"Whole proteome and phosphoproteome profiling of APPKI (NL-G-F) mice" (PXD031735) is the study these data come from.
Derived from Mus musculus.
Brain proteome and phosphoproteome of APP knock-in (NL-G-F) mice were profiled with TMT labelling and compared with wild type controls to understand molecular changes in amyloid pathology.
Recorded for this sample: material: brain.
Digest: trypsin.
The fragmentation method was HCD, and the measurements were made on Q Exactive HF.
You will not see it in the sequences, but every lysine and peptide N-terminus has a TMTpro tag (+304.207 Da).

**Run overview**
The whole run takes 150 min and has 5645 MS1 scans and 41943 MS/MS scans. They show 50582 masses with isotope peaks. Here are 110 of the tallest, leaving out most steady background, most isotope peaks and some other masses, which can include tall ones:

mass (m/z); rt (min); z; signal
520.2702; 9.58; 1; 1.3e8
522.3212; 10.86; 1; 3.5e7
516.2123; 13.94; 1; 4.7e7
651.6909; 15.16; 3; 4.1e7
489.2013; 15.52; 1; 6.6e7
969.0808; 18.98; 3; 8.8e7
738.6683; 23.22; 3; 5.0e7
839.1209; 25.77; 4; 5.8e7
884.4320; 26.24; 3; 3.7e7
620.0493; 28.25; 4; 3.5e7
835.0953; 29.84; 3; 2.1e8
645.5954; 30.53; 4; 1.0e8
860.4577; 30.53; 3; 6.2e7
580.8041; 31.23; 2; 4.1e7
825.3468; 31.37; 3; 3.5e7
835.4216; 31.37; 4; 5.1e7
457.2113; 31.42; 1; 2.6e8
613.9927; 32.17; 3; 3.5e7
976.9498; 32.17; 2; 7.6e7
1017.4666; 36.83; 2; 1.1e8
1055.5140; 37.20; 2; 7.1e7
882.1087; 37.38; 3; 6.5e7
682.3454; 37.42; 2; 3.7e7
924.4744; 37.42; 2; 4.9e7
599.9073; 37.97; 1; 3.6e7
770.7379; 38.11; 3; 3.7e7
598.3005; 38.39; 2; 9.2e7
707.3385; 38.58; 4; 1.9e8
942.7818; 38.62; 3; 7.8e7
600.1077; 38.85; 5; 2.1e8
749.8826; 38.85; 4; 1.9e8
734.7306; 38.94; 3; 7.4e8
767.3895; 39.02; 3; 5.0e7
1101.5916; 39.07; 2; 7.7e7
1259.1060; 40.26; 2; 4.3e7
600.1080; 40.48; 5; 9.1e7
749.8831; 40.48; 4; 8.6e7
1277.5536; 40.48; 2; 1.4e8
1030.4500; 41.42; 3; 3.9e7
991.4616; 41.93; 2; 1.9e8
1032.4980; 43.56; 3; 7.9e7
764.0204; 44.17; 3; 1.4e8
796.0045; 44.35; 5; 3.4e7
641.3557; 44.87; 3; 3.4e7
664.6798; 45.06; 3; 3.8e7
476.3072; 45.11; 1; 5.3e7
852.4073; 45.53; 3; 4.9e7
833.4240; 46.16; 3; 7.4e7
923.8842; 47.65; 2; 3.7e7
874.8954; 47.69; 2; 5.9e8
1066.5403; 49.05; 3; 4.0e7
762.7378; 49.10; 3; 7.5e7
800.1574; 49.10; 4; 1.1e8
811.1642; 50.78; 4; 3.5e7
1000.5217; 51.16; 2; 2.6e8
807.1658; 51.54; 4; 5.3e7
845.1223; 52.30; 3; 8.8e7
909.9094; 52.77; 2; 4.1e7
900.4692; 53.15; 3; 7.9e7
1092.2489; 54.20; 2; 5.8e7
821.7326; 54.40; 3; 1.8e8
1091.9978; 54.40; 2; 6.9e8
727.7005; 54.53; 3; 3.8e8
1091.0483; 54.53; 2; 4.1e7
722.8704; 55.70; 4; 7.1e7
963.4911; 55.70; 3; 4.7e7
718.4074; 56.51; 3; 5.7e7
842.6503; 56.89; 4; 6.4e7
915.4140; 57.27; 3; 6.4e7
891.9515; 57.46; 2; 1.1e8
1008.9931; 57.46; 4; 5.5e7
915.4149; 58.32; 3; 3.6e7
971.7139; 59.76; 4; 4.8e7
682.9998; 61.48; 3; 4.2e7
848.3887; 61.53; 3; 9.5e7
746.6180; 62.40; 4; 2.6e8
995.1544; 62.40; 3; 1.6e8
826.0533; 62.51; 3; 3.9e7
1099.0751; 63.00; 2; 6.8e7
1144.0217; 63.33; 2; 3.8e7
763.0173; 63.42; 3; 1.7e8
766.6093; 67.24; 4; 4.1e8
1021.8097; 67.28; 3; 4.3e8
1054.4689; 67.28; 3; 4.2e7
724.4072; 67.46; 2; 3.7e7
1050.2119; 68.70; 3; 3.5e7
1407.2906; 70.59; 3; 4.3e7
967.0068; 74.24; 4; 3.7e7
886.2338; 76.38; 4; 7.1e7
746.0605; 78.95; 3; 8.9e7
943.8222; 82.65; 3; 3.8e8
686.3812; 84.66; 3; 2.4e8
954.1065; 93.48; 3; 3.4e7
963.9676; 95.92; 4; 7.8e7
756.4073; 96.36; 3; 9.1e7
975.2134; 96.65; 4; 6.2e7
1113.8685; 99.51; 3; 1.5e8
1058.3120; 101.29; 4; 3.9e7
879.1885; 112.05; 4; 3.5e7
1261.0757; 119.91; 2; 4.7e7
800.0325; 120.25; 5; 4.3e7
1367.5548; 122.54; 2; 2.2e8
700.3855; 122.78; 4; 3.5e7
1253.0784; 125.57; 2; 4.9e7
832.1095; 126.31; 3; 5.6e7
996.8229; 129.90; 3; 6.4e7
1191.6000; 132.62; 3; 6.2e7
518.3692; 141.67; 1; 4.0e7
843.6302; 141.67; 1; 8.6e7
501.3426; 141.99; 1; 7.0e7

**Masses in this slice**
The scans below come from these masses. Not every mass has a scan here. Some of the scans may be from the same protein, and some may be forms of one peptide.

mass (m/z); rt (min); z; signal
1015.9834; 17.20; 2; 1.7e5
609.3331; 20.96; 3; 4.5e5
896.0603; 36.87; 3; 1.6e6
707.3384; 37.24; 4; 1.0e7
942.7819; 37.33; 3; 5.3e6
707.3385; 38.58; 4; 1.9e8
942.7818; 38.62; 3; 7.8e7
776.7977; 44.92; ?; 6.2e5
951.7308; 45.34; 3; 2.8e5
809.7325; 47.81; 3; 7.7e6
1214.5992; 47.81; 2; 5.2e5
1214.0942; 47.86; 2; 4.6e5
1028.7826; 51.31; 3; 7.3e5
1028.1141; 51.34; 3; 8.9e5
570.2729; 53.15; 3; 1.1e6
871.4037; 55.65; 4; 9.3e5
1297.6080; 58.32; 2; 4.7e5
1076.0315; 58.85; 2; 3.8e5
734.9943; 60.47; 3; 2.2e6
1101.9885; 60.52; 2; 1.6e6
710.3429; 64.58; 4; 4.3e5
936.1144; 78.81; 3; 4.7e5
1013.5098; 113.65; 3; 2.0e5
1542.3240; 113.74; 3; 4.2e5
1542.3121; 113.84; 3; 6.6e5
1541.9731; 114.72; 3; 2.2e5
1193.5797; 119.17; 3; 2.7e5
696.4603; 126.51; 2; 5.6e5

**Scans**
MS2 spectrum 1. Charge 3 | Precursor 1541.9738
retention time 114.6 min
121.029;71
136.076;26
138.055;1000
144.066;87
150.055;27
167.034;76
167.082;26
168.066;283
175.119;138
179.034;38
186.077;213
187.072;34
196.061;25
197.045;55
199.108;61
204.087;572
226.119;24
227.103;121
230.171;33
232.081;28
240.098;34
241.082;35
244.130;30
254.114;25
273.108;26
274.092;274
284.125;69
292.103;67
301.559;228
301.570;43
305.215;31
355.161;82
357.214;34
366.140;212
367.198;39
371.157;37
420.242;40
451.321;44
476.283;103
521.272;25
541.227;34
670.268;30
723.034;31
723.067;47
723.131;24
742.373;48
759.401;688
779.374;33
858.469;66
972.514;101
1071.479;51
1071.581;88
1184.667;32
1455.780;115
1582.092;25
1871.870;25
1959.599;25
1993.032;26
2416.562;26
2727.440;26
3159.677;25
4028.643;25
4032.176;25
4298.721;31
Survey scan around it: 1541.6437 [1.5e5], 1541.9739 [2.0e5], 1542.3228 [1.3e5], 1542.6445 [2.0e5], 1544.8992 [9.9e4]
Ranking:
- DETEYEYS[Phospho]GS[Phospho]EEEEEEVPEQEGEPSSIVNVPGESTLR as its M+1 isotope, unlikely
- DETEYEY[Phospho]S[Phospho]GSEEEEEEVPEQEGEPSSIVNVPGESTLR as its M+1 isotope, unlikely
- DETEYEY[Phospho]SGS[Phospho]EEEEEEVPEQEGEPSSIVNVPGESTLR as its M+1 isotope, unlikely
- DETEYEY[Phospho]S[Phospho]GSEEEEEEVPEQ[Deamidated]EGEPSSIVNVPGESTLR, unlikely
Source protein: Mitogen-activated protein kinase kinase kinase kinase 4 (Map4k4, P97820), if the peptide is right
Peak assignments for the leading candidate: 175.119 y1, 476.283 y4, 759.401 y7, 858.469 y8, 972.514 y9, 1071.581 y10, 1184.667 y11, 1455.780 y14, 420.242 b1, 779.374 b4, 1071.479 b6, 742.373 y7-NH3, 284.125 int(GEP), 355.161 int(PEQ), 371.157 int(GEPS), 541.227 int(PEQEG), 670.268 int(PEQEGE), 136.076 Y immonium, 305.215 intact tag

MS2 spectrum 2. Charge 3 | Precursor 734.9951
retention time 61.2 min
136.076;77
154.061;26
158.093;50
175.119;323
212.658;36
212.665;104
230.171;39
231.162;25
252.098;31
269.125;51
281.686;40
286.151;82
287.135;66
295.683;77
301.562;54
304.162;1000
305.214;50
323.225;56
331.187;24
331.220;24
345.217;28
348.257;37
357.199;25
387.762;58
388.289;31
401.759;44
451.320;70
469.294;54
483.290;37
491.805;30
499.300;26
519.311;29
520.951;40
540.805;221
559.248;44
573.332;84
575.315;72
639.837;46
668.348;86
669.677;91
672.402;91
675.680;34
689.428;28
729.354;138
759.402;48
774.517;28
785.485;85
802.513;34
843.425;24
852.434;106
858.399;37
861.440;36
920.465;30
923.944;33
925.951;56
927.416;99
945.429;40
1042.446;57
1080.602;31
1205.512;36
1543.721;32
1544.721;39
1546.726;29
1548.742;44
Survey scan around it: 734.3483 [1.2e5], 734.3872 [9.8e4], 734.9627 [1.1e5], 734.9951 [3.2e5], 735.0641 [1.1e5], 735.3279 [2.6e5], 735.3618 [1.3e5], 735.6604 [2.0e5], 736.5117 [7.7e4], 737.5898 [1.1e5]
Ranking:
- REVLYDS[Phospho]EGLS[Phospho]ADER, confident
Source protein: Splicing factor, arginine/serine-rich 19 (Scaf1, Q5U4C3)
Peak assignments: 175.119 y1, 304.162 y2, 231.162 b1^2, 295.683 b2^2, 689.428 b3, 345.217 b3^2, 802.513 b4, 401.759 b4^2, 483.290 b5^2, 1080.602 b6, 540.805 b6^2, 158.093 y1-NH3, 286.151 y2-H2O, 287.135 y2-NH3, 559.248 y5-H3PO4, 729.354 y7-H3PO4, 858.399 y8-H3PO4, 573.332 b2-NH3, 672.402 b3-NH3, 785.485 b4-NH3, 575.315 b7-H3PO4^2, 639.837 b8-H3PO4^2, 668.348 b9-H3PO4^2, 774.517 a4, 136.076 Y immonium, 305.214 intact tag

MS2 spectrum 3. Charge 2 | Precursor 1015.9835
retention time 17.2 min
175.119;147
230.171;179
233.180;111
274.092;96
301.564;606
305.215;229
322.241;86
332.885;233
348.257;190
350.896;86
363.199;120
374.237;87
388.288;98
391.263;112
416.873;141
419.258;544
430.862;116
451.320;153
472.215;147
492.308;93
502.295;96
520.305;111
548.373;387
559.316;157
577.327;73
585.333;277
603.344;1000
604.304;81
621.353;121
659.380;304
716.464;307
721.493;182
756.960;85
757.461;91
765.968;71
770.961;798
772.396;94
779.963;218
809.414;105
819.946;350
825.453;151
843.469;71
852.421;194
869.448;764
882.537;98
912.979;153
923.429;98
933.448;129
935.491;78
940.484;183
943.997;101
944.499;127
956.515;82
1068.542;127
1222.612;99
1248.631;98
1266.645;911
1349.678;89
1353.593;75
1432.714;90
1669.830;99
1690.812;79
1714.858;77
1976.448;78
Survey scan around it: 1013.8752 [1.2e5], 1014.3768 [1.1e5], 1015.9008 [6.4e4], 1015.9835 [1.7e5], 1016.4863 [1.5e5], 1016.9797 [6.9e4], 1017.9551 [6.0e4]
Ranking:
- NTTPT[Phospho]GAAPPAGM[Oxidation]TSTR, likely
- NTT[Phospho]PTGAAPPAGM[Oxidation]TSTR, unlikely
Source protein: Microtubule-associated protein 4 (Map4, P27546)
Peak assignments for the leading candidate: 175.119 y1, 363.199 y3, 933.448 y9, 419.258 b1, 520.305 b2, 621.353 b3, 604.304 y6-CH4SO, 772.396 y8-CH4SO, 869.448 y9-CH4SO, 940.484 y10-CH4SO, 1068.542 y12-CH4SO, 502.295 b2-H2O, 603.344 b3-H2O, 391.263 a1, 492.308 a2, 305.215 intact tag

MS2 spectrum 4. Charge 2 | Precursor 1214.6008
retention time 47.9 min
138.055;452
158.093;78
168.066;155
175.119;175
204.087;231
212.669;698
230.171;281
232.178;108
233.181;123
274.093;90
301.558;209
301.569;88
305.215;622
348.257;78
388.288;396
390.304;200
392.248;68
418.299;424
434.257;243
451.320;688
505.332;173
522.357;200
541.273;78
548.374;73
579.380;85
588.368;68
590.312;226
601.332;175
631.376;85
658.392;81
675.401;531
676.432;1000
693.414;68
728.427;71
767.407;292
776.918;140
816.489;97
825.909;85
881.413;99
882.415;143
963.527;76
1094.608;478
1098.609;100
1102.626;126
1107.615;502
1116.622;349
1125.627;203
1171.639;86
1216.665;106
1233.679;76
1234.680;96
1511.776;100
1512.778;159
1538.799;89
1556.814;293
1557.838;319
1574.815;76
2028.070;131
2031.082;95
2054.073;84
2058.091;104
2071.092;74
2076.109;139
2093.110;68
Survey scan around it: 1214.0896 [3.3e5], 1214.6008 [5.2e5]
Ranking:
- LSTS[Phospho]PATRDEAAS[Phospho]PGAK as its M+1 isotope, likely
- LSTSPAT[Phospho]RDEAAS[Phospho]PGAK as its M+1 isotope, unlikely
- LST[Phospho]SPATRDEAAS[Phospho]PGAK as its M+1 isotope, unlikely
Source protein: Transcription factor 20 (Tcf20, Q9EPQ8)
Peak assignments for the leading candidate: 451.320 y1, 522.357 y2, 579.380 y3, 676.432 y4, 418.299 b1, 505.332 b2, 816.489 y6-H3PO4, 588.368 b3-H2O, 675.401 b4-H3PO4, 390.304 a1, 541.273 int(PATRD), 305.215 intact tag

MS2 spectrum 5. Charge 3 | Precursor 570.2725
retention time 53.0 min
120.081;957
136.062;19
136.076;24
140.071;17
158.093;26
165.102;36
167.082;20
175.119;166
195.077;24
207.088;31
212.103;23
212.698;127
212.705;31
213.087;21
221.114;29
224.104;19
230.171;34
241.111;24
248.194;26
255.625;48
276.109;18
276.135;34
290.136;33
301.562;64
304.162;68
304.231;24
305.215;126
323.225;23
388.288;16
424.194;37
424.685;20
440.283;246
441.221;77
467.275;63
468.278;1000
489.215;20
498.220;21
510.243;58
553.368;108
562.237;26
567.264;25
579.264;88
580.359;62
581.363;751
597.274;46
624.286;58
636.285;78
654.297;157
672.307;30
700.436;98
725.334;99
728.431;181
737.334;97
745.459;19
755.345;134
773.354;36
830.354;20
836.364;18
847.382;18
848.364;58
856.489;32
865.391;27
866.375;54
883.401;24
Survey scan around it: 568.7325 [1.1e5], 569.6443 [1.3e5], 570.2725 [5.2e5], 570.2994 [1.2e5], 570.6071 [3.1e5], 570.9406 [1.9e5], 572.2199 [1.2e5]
Ranking:
- YLFQTGSS[Phospho]HER, probable
Source protein: Nesprin-1 (Syne1, Q6ZWR6)
Peak assignments: 175.119 y1, 304.162 y2, 441.221 y3, 221.114 y3^2, 468.278 b1, 581.363 b2, 728.431 b3, 856.489 b4, 158.093 y1-NH3, 424.194 y3-NH3, 510.243 y4-H3PO4, 255.625 y4-H3PO4^2, 597.274 y5-H3PO4, 654.297 y6-H3PO4, 755.345 y7-H3PO4, 883.401 y8-H3PO4, 440.283 a1, 553.368 a2, 700.436 a3, 276.135 int(FQ), 120.081 F immonium, 136.076 Y immonium, 305.215 intact tag

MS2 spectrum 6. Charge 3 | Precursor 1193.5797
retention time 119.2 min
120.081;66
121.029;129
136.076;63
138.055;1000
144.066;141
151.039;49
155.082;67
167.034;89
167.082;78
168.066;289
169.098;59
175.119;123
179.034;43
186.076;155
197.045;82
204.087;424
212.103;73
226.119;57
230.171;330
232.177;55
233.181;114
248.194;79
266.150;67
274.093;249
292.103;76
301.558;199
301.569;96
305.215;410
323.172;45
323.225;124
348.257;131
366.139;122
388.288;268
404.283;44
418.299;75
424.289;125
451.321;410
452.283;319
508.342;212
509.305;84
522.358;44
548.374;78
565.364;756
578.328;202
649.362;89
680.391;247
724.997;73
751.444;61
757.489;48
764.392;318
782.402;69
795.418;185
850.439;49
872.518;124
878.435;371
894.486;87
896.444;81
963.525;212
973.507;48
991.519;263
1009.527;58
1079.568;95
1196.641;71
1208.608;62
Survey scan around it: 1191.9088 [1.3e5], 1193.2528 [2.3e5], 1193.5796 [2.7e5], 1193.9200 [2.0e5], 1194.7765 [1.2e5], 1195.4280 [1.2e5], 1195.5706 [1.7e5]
Ranking:
- FGS[Phospho]ADNIPN[Deamidated]LKDS[Phospho]LEEGQVDDGGK, possible
- FGS[Phospho]ADNIPNLKDS[Phospho]LEEGQVDDGGK as its M+1 isotope, unlikely
Source protein: Transmembrane and coiled-coil domains protein 1 (Tmcc1, Q69ZZ6)
Peak assignments for the leading candidate: 451.321 y1, 508.342 y2, 565.364 y3, 680.391 y4, 795.418 y5, 894.486 y6, 1079.568 y8, 1208.608 y9, 452.283 b1, 509.305 b2, 1196.641 y17-H3PO4^2, 578.328 b3-H3PO4, 649.362 b4-H3PO4, 764.392 b5-H3PO4, 878.435 b6-H3PO4, 991.519 b7-H3PO4, 424.289 a1, 120.081 F immonium, 305.215 intact tag

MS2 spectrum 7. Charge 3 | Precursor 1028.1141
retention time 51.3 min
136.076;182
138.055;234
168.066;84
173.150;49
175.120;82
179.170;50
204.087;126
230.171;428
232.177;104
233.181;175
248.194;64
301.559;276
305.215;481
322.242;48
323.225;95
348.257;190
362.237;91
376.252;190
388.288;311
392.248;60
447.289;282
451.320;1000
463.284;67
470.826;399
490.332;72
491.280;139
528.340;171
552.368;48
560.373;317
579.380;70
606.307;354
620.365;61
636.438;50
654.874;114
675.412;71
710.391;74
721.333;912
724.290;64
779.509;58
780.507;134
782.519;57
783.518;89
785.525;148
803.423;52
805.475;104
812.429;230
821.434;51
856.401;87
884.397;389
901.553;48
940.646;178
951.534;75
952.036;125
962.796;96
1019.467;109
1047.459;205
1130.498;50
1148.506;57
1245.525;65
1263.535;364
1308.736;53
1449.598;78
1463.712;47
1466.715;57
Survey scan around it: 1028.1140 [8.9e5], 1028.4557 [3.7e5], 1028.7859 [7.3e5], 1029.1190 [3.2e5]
Ranking:
- GEDDYYTDGEES[Phospho]S[Phospho]DDGKK, confident
Source protein: Cilia- and flagella-associated protein 97 (Cfap97, Q6ZPR1)
Peak assignments: 451.320 y1, 940.646 y3, 470.826 y3^2, 528.340 y4^2, 362.237 b1, 491.280 b2, 606.307 b3, 721.333 b4, 884.397 b5, 1047.459 b6, 1148.506 b7, 1263.535 b8, 1449.598 b10, 620.365 y6-H3PO4^2, 1130.498 b7-H2O, 1245.525 b8-H2O, 463.284 a2, 856.401 a5, 1019.467 a6, 490.332 int(GK), 136.076 Y immonium, 305.215 intact tag

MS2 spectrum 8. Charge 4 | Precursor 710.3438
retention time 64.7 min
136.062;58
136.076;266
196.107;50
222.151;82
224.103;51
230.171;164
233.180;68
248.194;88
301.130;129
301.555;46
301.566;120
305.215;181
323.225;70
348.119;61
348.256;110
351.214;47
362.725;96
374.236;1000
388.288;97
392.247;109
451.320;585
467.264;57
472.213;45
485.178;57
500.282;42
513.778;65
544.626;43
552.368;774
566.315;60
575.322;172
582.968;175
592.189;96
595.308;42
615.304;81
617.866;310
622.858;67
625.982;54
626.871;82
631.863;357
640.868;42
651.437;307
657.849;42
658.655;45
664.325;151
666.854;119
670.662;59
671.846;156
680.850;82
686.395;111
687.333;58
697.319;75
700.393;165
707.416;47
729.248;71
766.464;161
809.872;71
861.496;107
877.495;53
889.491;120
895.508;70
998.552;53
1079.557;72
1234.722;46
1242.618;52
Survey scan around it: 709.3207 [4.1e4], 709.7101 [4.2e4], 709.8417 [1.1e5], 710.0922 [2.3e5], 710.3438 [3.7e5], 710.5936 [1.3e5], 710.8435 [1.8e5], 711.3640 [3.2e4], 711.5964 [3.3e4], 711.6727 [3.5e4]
Ranking:
- S[Phospho]PPRPSPGSLHYS[Phospho]DEDVTK as its M+1 isotope, probable
Source protein: Protein sidekick-2 (Sdk2, Q6V4S5)
Peak assignments: 451.320 y1, 552.368 y2, 651.437 y3, 766.464 y4, 895.508 y5, 472.213 b1, 680.850 b10^2, 877.495 y5-H2O, 1079.557 y7-H3PO4, 1242.618 y8-H3PO4, 362.725 b4-H3PO4^2, 575.322 b9-H3PO4^2, 615.304 b9-H2O^2, 631.863 b10-H3PO4^2, 671.846 b10-H2O^2, 700.393 b11-H3PO4^2, 301.130 int(HY), 351.214 int(PPR), 136.076 Y immonium, 305.215 intact tag

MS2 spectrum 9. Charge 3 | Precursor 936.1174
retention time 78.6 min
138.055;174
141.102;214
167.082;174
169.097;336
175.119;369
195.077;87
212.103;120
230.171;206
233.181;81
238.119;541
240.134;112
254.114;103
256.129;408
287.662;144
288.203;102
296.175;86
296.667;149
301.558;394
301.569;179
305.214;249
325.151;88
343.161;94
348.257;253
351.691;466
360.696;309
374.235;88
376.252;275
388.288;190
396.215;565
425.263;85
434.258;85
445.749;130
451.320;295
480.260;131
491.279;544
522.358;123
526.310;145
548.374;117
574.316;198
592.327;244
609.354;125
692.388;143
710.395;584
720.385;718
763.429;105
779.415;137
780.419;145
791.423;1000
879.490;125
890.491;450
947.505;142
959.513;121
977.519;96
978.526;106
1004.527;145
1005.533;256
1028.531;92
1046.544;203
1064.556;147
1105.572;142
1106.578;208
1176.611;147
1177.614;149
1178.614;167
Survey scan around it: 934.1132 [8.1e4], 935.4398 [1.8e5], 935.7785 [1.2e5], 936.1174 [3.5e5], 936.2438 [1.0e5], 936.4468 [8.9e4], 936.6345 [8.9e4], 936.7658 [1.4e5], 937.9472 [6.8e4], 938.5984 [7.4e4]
Ranking:
- ADTQAVSSPASLATGS[Phospho]VS[Phospho]PSTHLR as its M+2 isotope, possible
- ADTQAVSSPASLAT[Phospho]GSVS[Phospho]PSTHLR as its M+2 isotope, unlikely
- ADTQAVSSPAS[Phospho]LATGSVS[Phospho]PSTHLR as its M+2 isotope, unlikely
Source protein: Ribosomal protein S6 kinase delta-1 (Rps6kc1, Q8BLK9)
Peak assignments for the leading candidate: 175.119 y1, 288.203 y2, 425.263 y3, 526.310 y4, 710.395 y6, 376.252 b1, 491.279 b2, 592.327 b3, 720.385 b4, 791.423 b5, 890.491 b6, 977.519 b7, 1064.556 b8, 692.388 y6-H2O, 779.415 y7-H3PO4, 574.316 b3-H2O, 959.513 b7-H2O, 1046.544 b8-H2O, 348.257 a1, 763.429 a5, 141.102 int(PA-CO), 169.097 int(PA), 238.119 int(SPA-H2O), 256.129 int(SPA), 343.161 int(SSPA), 305.214 intact tag, 780.419 y7-H3PO4 M+1, 978.526 b7 M+1

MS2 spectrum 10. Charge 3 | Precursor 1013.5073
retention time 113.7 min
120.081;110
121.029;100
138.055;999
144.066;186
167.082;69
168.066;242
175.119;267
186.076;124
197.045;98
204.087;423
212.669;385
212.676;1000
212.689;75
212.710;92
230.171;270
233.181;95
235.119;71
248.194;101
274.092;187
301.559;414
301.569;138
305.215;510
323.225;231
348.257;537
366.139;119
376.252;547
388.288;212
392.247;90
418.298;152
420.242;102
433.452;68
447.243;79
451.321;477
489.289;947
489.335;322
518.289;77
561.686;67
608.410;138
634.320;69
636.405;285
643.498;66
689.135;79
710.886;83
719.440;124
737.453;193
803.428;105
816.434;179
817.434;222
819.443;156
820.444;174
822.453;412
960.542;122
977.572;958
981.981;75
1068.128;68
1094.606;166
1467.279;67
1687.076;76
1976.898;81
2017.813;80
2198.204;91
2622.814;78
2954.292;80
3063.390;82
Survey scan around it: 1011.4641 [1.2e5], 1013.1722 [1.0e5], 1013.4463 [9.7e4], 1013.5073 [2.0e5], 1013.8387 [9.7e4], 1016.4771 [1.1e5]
Ranking:
- ALFTLEDGDS[Phospho]PSQSLDPGESKR as its M+1 isotope, possible
- ALFTLEDGDSPS[Phospho]QSLDPGESKR as its M+1 isotope, unlikely
- ALFTLEDGDSPSQS[Phospho]LDPGESKR as its M+1 isotope, unlikely
Source protein: Ribosomal protein S6 kinase delta-1 (Rps6kc1, Q8BLK9)
Peak assignments for the leading candidate: 175.119 y1, 977.572 y6, 489.289 y6^2, 710.886 y10^2, 376.252 b1, 489.335 b2, 636.405 b3, 737.453 b4, 1094.606 b7, 960.542 y6-NH3, 719.440 b4-H2O, 348.257 a1, 608.410 a3, 120.081 F immonium, 305.215 intact tag

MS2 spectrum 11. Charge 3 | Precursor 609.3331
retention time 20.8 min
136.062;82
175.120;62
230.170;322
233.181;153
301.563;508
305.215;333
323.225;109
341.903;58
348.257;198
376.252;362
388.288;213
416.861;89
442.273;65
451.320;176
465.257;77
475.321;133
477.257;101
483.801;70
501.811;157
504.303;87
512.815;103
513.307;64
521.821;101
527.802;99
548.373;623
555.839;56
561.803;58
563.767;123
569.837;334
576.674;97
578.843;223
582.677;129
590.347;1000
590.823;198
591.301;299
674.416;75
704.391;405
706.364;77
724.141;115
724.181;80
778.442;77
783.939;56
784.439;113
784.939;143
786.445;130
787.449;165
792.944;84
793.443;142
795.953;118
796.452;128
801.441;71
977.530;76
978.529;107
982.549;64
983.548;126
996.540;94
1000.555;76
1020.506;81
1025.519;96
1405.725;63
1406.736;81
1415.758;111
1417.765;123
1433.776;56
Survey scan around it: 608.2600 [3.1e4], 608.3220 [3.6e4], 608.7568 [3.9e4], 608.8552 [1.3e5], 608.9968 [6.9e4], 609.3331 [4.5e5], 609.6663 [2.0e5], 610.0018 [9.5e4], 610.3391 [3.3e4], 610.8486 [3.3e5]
Ranking:
- AVDNPPRGS[Phospho]PK, confident
Source protein: RNA polymerase II-associated protein 3 (Rpap3, Q9D706)
Peak assignments: 451.320 y1, 548.373 y2, 561.803 y7^2, 376.252 b1, 475.321 b2, 590.347 b3, 704.391 b4, 801.441 b5, 527.802 b7^2, 674.416 y4-H3PO4, 512.815 y7-H3PO4^2, 569.837 y8-H3PO4^2, 590.823 b9-H3PO4^2, 348.257 a1, 576.674 precursor-H3PO4^3, 465.257 int(NPPR), 305.215 intact tag

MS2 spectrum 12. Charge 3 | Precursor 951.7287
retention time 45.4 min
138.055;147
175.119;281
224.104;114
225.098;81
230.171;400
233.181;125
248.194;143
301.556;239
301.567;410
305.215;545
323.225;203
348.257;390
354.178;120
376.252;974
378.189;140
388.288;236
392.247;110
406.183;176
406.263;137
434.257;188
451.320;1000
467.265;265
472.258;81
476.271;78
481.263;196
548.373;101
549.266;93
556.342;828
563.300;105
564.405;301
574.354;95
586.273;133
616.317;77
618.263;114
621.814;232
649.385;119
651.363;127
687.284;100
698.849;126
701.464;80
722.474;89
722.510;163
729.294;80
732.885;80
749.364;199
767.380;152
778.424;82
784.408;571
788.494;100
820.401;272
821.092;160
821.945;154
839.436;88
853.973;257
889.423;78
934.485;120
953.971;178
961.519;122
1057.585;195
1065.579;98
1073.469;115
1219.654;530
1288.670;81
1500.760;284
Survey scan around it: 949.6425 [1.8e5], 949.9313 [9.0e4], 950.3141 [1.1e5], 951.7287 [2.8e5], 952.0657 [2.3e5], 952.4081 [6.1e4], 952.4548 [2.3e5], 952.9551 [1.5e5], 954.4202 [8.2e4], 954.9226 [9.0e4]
Ranking:
- EEGEAS[Phospho]S[Phospho]DS[Phospho]ESEVGQSHIK, unlikely
- EEGEAS[Phospho]SDS[Phospho]ES[Phospho]EVGQSHIK, unlikely
- EEGEAS[Phospho]S[Phospho]DSES[Phospho]EVGQSHIK, unlikely
- EEGEASS[Phospho]DS[Phospho]ES[Phospho]EVGQSHIK, unlikely
Source protein: NK-tumor recognition protein (Nktr, P30415)
Peak assignments for the leading candidate: 451.320 y1, 564.405 y2, 701.464 y3, 788.494 y4, 434.257 b1, 563.300 b2, 749.364 b4, 820.401 b5, 889.423 b6-H3PO4, 406.263 a1, 305.215 intact tag

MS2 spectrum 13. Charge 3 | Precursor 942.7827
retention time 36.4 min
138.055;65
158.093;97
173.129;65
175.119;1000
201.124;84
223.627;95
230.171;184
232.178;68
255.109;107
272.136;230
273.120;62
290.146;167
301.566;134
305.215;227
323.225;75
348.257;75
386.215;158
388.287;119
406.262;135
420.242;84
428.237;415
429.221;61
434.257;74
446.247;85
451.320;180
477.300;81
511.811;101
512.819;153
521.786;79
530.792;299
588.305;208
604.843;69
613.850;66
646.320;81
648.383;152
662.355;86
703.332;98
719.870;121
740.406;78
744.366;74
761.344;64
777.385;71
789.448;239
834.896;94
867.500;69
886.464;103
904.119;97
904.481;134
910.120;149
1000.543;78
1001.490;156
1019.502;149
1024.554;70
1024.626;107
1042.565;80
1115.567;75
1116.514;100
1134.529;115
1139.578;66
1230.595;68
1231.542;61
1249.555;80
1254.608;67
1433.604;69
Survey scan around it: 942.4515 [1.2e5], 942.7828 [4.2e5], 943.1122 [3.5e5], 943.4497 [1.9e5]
Ranking:
- TAKDS[Phospho]DDDDDVTVTVDRDR, confident
Source protein: Syntaxin-1A (Stx1a, O35526)
Peak assignments: 175.119 y1, 290.146 y2, 446.247 y3, 223.627 y3^2, 530.792 y9^2, 588.305 y10^2, 703.332 y12^2, 406.262 b1, 477.300 b2, 1024.626 b4, 512.819 b4^2, 158.093 y1-NH3, 272.136 y2-H2O, 273.120 y2-NH3, 428.237 y3-H2O, 429.221 y3-NH3, 744.366 y6-NH3, 1042.565 y9-H2O, 521.786 y9-H2O^2, 604.843 b6-H3PO4^2, 662.355 b7-H3PO4^2, 719.870 b8-H3PO4^2, 777.385 b9-H3PO4^2, 834.896 b10-H3PO4^2, 910.120 precursor-H3PO4^3, 173.129 int(VT-CO), 201.124 int(VT), 305.215 intact tag

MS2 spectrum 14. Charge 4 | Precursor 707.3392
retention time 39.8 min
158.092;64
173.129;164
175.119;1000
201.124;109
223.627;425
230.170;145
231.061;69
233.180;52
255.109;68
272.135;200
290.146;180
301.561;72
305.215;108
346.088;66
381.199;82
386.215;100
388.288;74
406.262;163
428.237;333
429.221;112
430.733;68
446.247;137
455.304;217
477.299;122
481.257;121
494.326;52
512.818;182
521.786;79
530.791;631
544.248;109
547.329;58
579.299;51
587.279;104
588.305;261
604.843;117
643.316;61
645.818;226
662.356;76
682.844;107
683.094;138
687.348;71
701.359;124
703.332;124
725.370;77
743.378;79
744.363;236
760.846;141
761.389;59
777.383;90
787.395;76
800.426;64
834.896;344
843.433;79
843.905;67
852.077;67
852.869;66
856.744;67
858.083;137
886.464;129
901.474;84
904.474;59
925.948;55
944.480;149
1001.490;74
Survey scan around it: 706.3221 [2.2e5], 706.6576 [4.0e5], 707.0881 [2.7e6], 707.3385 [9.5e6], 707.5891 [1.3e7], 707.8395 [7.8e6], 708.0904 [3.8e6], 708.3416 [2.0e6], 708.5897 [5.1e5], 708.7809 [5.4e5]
The same neutral mass as scan 13, in a different charge state, but 3 min later. Shared peaks include scan 13's b4^2, y1, y2, y3, y3^2, y9^2, y10^2 and y12^2.
Ranking:
- TAKDS[Phospho]DDDDDVTVTVDRDR, confident
Source protein: Syntaxin-1A (Stx1a, O35526)
Peak assignments: 175.119 y1, 290.146 y2, 446.247 y3, 223.627 y3^2, 761.389 y6, 381.199 y6^2, 430.733 y7^2, 481.257 y8^2, 530.791 y9^2, 588.305 y10^2, 645.818 y11^2, 703.332 y12^2, 760.846 y13^2, 406.262 b1, 477.299 b2, 455.304 b3^2, 512.818 b4^2, 158.092 y1-NH3, 272.135 y2-H2O, 428.237 y3-H2O, 429.221 y3-NH3, 544.248 y4-NH3, 643.316 y5-NH3, 743.378 y6-H2O, 744.363 y6-NH3, 843.433 y7-NH3, 944.480 y8-NH3, 521.786 y9-H2O^2, 579.299 y10-H2O^2, 852.869 y15-H3PO4^2, 547.329 b5-H3PO4^2, 604.843 b6-H3PO4^2, 662.356 b7-H3PO4^2, 777.383 b9-H3PO4^2, 834.896 b10-H3PO4^2, 682.844 precursor-H3PO4^4, 173.129 int(VT-CO), 201.124 int(VT), 231.061 int(DD), 346.088 int(DDD), 305.215 intact tag, 683.094 precursor-H3PO4^4 M+1

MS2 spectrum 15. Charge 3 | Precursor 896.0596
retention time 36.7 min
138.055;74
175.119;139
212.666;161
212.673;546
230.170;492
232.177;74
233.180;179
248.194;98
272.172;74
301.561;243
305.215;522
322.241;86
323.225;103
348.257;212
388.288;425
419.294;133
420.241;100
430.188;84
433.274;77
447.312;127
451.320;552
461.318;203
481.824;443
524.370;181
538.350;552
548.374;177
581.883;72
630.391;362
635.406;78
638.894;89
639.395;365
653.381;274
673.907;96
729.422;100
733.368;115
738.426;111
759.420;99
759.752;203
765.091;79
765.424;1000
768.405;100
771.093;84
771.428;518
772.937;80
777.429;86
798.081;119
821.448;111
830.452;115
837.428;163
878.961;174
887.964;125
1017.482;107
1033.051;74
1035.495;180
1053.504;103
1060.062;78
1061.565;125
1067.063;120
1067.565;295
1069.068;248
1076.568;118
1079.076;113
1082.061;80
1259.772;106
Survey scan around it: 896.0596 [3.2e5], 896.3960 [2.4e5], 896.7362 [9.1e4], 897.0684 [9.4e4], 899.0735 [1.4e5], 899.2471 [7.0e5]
Ranking:
- RKS[Phospho]LS[Phospho]DS[Phospho]ES[Phospho]DDSK, unlikely
Source protein: Chromobox protein homolog 3 (Cbx3, P23198), if the peptide is right
Peak assignments: 451.320 y1, 538.350 y2, 653.381 y3, 768.405 y4, 461.318 b1, 447.312 b2^2, 837.428 y5-H3PO4, 481.824 b3-H3PO4^2, 305.215 intact tag

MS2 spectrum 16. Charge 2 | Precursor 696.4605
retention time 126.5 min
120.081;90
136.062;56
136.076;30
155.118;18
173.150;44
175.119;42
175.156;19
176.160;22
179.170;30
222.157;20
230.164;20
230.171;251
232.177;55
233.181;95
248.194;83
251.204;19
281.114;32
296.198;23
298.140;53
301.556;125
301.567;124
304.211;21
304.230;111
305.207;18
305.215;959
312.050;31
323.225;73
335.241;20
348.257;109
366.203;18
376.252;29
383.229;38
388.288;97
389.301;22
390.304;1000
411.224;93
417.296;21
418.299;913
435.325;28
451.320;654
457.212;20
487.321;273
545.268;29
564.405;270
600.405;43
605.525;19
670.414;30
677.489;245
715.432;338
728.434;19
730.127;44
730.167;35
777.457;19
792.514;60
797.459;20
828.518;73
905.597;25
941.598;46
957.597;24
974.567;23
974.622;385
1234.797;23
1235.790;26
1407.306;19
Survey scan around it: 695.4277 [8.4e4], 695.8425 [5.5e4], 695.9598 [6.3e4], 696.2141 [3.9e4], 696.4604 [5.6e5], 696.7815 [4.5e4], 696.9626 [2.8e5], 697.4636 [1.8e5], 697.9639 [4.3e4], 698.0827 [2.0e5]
Ranking:
- IAPEILK, possible
- LAPEILK, possible
Source protein: Phosphorylase b kinase gamma catalytic chain, liver/testis isoform (Phkg2, Q9DB30) (or a close relative)
Peak assignments for the leading candidate: 451.320 y1, 564.405 y2, 677.489 y3, 974.622 y6, 418.299 b1, 715.432 b4, 828.518 b5, 941.598 b6, 957.597 y6-NH3, 390.304 a1, 298.140 int(APE), 411.224 int(APEI), 305.215 intact tag

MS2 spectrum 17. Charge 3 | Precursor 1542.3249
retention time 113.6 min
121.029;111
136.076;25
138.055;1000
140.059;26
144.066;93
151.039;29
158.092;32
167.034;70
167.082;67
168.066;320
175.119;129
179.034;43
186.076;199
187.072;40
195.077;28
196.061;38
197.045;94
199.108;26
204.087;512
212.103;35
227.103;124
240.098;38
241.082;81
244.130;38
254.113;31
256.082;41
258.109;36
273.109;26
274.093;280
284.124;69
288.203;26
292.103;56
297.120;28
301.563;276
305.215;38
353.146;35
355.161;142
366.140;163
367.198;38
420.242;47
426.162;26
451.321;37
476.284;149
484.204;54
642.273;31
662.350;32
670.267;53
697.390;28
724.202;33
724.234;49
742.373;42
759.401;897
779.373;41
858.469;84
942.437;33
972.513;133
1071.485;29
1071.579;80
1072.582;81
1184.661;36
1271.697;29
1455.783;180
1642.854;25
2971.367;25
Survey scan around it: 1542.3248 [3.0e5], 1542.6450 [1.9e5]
Ranking:
- DETEYEY[Phospho]S[Phospho]GSEEEEEEVPEQEGEPSSIVNVPGESTLR as its M+2 isotope, unlikely
- DETEYEY[Phospho]SGS[Phospho]EEEEEEVPEQEGEPSSIVNVPGESTLR as its M+2 isotope, unlikely
- DETEYEYS[Phospho]GS[Phospho]EEEEEEVPEQEGEPSSIVNVPGESTLR as its M+2 isotope, unlikely
Source protein: Mitogen-activated protein kinase kinase kinase kinase 4 (Map4k4, P97820)
Peak assignments for the leading candidate: 175.119 y1, 288.203 y2, 476.284 y4, 662.350 y6, 759.401 y7, 858.469 y8, 972.513 y9, 1071.579 y10, 1184.661 y11, 1271.697 y12, 1455.783 y14, 420.242 b1, 779.373 b4, 942.437 b5, 1071.485 b6, 158.092 y1-NH3, 742.373 y7-NH3, 284.124 int(GEP), 355.161 int(PEQ), 484.204 int(PEQE), 670.267 int(PEQEGE), 136.076 Y immonium, 305.215 intact tag, 1072.582 y10 M+1

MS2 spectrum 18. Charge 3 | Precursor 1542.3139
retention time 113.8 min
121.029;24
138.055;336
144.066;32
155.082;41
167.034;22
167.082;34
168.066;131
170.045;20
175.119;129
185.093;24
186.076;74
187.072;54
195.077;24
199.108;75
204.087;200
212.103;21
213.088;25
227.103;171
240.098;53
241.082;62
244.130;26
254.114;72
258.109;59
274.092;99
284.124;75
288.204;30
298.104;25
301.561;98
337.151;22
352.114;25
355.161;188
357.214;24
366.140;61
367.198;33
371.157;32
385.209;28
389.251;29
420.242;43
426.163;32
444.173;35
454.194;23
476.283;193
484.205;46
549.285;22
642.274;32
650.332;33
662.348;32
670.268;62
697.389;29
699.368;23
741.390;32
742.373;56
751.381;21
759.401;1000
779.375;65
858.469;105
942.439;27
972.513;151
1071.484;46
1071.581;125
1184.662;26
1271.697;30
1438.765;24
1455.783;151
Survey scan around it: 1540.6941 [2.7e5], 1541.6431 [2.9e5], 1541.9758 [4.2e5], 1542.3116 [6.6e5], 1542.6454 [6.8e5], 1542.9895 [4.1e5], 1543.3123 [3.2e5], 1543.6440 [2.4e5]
Ranking:
- DETEYEYS[Phospho]GS[Phospho]EEEEEEVPEQEGEPSSIVNVPGESTLR as its M+2 isotope, unlikely
- DETEYEY[Phospho]S[Phospho]GSEEEEEEVPEQEGEPSSIVNVPGESTLR as its M+2 isotope, unlikely
- DETEYEY[Phospho]SGS[Phospho]EEEEEEVPEQEGEPSSIVNVPGESTLR as its M+2 isotope, unlikely
Source protein: Mitogen-activated protein kinase kinase kinase kinase 4 (Map4k4, P97820)
Peak assignments for the leading candidate: 175.119 y1, 288.204 y2, 389.251 y3, 476.283 y4, 662.348 y6, 759.401 y7, 858.469 y8, 972.513 y9, 1071.581 y10, 1184.662 y11, 1271.697 y12, 1455.783 y14, 420.242 b1, 549.285 b2, 650.332 b3, 779.375 b4, 942.439 b5, 1071.484 b6, 741.390 y7-H2O, 742.373 y7-NH3, 1438.765 y14-NH3, 751.381 a4, 155.082 int(PG), 167.082 int(PS-H2O), 185.093 int(PS), 187.072 int(EG), 199.108 int(PE-CO), 227.103 int(PE), 240.098 int(EQ-H2O), 258.109 int(EQ), 284.124 int(GEP), 337.151 int(PEQ-H2O), 355.161 int(PEQ), 371.157 int(GEPS), 385.209 int(PSSI), 444.173 int(EQEG), 484.205 int(PEQE), 670.268 int(PEQEGE)

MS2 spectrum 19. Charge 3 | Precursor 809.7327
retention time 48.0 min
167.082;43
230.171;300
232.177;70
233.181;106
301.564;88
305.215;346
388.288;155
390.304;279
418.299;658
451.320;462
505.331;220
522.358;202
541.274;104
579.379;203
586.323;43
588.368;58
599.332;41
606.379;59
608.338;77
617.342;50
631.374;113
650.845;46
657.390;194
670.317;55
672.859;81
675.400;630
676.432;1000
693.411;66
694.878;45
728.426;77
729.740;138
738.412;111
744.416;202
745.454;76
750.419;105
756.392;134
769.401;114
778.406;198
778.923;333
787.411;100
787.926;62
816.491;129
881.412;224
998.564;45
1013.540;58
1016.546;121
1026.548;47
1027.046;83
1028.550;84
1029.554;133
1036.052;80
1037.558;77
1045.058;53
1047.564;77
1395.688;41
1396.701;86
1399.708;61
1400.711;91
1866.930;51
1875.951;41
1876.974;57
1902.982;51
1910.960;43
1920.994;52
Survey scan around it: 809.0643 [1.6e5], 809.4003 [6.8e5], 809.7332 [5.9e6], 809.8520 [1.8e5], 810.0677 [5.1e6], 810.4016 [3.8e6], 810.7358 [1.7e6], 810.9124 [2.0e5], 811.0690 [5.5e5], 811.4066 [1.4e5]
Ranking:
- LSTS[Phospho]PATRDEAAS[Phospho]PGAK, confident
Source protein: Transcription factor 20 (Tcf20, Q9EPQ8)
Peak assignments: 451.320 y1, 522.358 y2, 579.379 y3, 676.432 y4, 418.299 b1, 505.331 b2, 606.379 b3, 745.454 y5-H3PO4, 816.491 y6-H3PO4, 694.878 y11-H3PO4^2, 778.923 y13-H3PO4^2, 588.368 b3-H2O, 675.400 b4-H3PO4, 608.338 b9-H3PO4^2, 672.859 b10-H3PO4^2, 390.304 a1, 541.274 int(PATRD), 670.317 int(PATRDE), 305.215 intact tag

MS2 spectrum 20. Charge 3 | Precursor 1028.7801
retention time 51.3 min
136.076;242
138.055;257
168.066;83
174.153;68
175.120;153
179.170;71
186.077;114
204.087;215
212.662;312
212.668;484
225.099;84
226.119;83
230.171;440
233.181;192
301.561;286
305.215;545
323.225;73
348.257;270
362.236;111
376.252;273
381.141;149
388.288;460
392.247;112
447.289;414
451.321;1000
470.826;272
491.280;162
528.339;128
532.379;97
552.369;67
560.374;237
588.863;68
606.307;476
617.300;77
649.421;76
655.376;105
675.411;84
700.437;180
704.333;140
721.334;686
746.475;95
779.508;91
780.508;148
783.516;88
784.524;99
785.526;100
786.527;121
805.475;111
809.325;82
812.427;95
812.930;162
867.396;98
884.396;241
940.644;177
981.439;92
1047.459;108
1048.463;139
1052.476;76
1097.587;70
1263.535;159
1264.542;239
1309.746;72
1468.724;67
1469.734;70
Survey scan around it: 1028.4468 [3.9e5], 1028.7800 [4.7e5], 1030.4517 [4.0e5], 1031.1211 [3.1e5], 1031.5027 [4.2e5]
Ranking:
- GEDDYYTDGEES[Phospho]S[Phospho]DDGKK as its M+2 isotope, probable
- GEDDYYT[Phospho]DGEES[Phospho]SDDGKK as its M+2 isotope, unlikely
Source protein: Cilia- and flagella-associated protein 97 (Cfap97, Q6ZPR1)
Peak assignments for the leading candidate: 451.321 y1, 940.644 y3, 470.826 y3^2, 528.339 y4^2, 362.236 b1, 491.280 b2, 606.307 b3, 721.334 b4, 884.396 b5, 1047.459 b6, 1263.535 b8, 136.076 Y immonium, 305.215 intact tag, 1048.463 b6 M+1, 1264.542 b8 M+1

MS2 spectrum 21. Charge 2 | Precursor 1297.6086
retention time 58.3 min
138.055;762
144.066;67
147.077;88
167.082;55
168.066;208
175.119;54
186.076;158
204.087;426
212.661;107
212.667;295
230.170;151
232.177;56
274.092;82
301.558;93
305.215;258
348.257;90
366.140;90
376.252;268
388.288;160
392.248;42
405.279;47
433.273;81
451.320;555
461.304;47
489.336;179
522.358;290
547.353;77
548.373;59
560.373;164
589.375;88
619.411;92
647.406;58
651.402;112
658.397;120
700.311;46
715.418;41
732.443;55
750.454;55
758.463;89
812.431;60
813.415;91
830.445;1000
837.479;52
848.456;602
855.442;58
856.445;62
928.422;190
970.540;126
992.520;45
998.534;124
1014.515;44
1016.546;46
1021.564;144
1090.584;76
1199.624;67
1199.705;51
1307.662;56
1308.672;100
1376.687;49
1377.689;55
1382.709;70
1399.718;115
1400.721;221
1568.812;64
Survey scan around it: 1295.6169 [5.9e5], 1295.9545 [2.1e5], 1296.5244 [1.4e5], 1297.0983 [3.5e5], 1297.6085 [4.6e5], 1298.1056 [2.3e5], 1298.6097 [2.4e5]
Ranking:
- QRS[Phospho]GDPAPPDS[Phospho]PSWEAK as its M+1 isotope, confident
Source protein: Splicing factor, arginine/serine-rich 19 (Scaf1, Q5U4C3)
Peak assignments: 451.320 y1, 522.358 y2, 651.402 y3, 837.479 y4, 1021.564 y6, 433.273 b1, 589.375 b2, 928.422 b5, 1090.584 y7-H3PO4, 1399.718 y10-H3PO4, 658.397 b3-H3PO4, 715.418 b4-H3PO4, 830.445 b5-H3PO4, 998.534 b7-H3PO4, 1307.662 b10-H3PO4, 405.279 a1, 305.215 intact tag, 1308.672 b10-H3PO4 M+1, 1400.721 y10-H3PO4 M+1

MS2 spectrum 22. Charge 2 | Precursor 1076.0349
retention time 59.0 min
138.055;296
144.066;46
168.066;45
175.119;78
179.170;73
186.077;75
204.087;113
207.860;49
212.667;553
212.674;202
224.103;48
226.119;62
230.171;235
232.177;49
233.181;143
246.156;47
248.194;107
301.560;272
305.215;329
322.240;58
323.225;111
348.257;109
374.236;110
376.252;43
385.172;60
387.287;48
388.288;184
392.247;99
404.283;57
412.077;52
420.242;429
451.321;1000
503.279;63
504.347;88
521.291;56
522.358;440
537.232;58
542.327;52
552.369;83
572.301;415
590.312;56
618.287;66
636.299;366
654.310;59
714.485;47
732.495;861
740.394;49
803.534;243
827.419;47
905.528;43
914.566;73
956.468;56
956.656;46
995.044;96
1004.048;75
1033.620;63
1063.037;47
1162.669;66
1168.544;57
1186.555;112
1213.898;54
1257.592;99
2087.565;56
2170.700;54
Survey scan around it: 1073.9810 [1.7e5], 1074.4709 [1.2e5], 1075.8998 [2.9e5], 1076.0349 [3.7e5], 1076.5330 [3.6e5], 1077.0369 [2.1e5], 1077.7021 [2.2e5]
Ranking:
- DM[Oxidation]SPS[Phospho]AETEAPLAK, possible
- DM[Oxidation]S[Phospho]PSAETEAPLAK, possible
Source protein: Microtubule-associated protein 4 (Map4, P27546)
Peak assignments for the leading candidate: 451.321 y1, 522.358 y2, 732.495 y4, 803.534 y5, 1033.620 y7, 1162.669 y8, 420.242 b1, 654.310 b3, 504.347 y2-H2O, 714.485 y4-H2O, 914.566 y6-H2O, 503.279 b2-CH4SO, 590.312 b3-CH4SO, 636.299 b3-H2O, 392.247 a1, 305.215 intact tag

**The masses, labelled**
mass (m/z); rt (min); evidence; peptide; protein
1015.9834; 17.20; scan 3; NTTPT[Phospho]GAAPPAGM[Oxidation]TSTR (site uncertain); Map4
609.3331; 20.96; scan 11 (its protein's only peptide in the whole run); AVDNPPRGS[Phospho]PK; Rpap3 (rests on one peptide)
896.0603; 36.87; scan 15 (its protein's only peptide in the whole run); RKS[Phospho]LS[Phospho]DS[Phospho]ES[Phospho]DDSK (only a guess); Cbx3, if the peptide is right (rests on one peptide)
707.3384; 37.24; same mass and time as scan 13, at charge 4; TAKDS[Phospho]DDDDDVTVTVDRDR; Stx1a
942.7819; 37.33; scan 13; TAKDS[Phospho]DDDDDVTVTVDRDR; Stx1a
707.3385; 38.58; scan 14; TAKDS[Phospho]DDDDDVTVTVDRDR; Stx1a
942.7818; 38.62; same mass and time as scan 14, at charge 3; TAKDS[Phospho]DDDDDVTVTVDRDR; Stx1a
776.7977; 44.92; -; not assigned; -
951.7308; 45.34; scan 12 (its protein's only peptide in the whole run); EEGEAS[Phospho]S[Phospho]DS[Phospho]ESEVGQSHIK (site uncertain); Nktr (rests on one peptide)
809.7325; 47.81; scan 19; LSTS[Phospho]PATRDEAAS[Phospho]PGAK; Tcf20
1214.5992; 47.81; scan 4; LSTS[Phospho]PATRDEAAS[Phospho]PGAK as its M+1 isotope (site uncertain); Tcf20
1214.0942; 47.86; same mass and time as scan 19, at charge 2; LSTS[Phospho]PATRDEAAS[Phospho]PGAK; Tcf20
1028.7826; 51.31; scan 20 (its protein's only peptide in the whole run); GEDDYYTDGEES[Phospho]S[Phospho]DDGKK as its M+2 isotope (site uncertain); Cfap97 (rests on one peptide)
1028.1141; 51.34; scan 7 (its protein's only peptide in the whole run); GEDDYYTDGEES[Phospho]S[Phospho]DDGKK; Cfap97 (rests on one peptide)
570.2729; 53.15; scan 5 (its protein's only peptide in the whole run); YLFQTGSS[Phospho]HER; Syne1 (rests on one peptide)
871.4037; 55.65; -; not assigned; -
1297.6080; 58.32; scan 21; QRS[Phospho]GDPAPPDS[Phospho]PSWEAK as its M+1 isotope; Scaf1
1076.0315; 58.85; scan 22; DM[Oxidation]SPS[Phospho]AETEAPLAK (site uncertain); Map4
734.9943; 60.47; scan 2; REVLYDS[Phospho]EGLS[Phospho]ADER; Scaf1
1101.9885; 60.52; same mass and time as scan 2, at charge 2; REVLYDS[Phospho]EGLS[Phospho]ADER; Scaf1
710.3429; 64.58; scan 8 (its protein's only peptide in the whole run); S[Phospho]PPRPSPGSLHYS[Phospho]DEDVTK as its M+1 isotope; Sdk2 (rests on one peptide)
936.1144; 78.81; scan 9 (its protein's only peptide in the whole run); ADTQAVSSPASLATGS[Phospho]VS[Phospho]PSTHLR as its M+2 isotope (site uncertain); Rps6kc1 (rests on one peptide)
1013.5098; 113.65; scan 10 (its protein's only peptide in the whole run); ALFTLEDGDS[Phospho]PSQSLDPGESKR as its M+1 isotope (site uncertain); Rps6kc1 (rests on one peptide)
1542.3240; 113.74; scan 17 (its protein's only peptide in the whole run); DETEYEY[Phospho]S[Phospho]GSEEEEEEVPEQEGEPSSIVNVPGESTLR as its M+2 isotope (site uncertain); Map4k4 (rests on one peptide)
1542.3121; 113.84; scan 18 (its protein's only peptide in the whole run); DETEYEYS[Phospho]GS[Phospho]EEEEEEVPEQEGEPSSIVNVPGESTLR as its M+2 isotope (site uncertain); Map4k4 (rests on one peptide)
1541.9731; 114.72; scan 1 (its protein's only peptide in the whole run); DETEYEYS[Phospho]GS[Phospho]EEEEEEVPEQEGEPSSIVNVPGESTLR as its M+1 isotope (only a guess); Map4k4, if the peptide is right (rests on one peptide)
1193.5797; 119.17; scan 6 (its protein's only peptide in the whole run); FGS[Phospho]ADNIPN[Deamidated]LKDS[Phospho]LEEGQVDDGGK (uncertain); Tmcc1 (rests on one peptide)
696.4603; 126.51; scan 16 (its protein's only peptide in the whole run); IAPEILK (I or L uncertain); Phkg2 (or a close relative) (rests on one peptide)

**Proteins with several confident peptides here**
- Scans 2 and 21: 2 peptides of Splicing factor, arginine/serine-rich 19 (Scaf1, Q5U4C3). These scans cover residues 508-524 and 685-699 of its 1256 residues.
- Scans 3 and 22: 2 peptides of Microtubule-associated protein 4 (Map4, P27546). These scans cover residues 515-528 and 845-861 of its 1125 residues.
- Scans 9 and 10: 2 peptides of Ribosomal protein S6 kinase delta-1 (Rps6kc1, Q8BLK9). These scans cover residues 541-564 and 625-646 of its 1056 residues.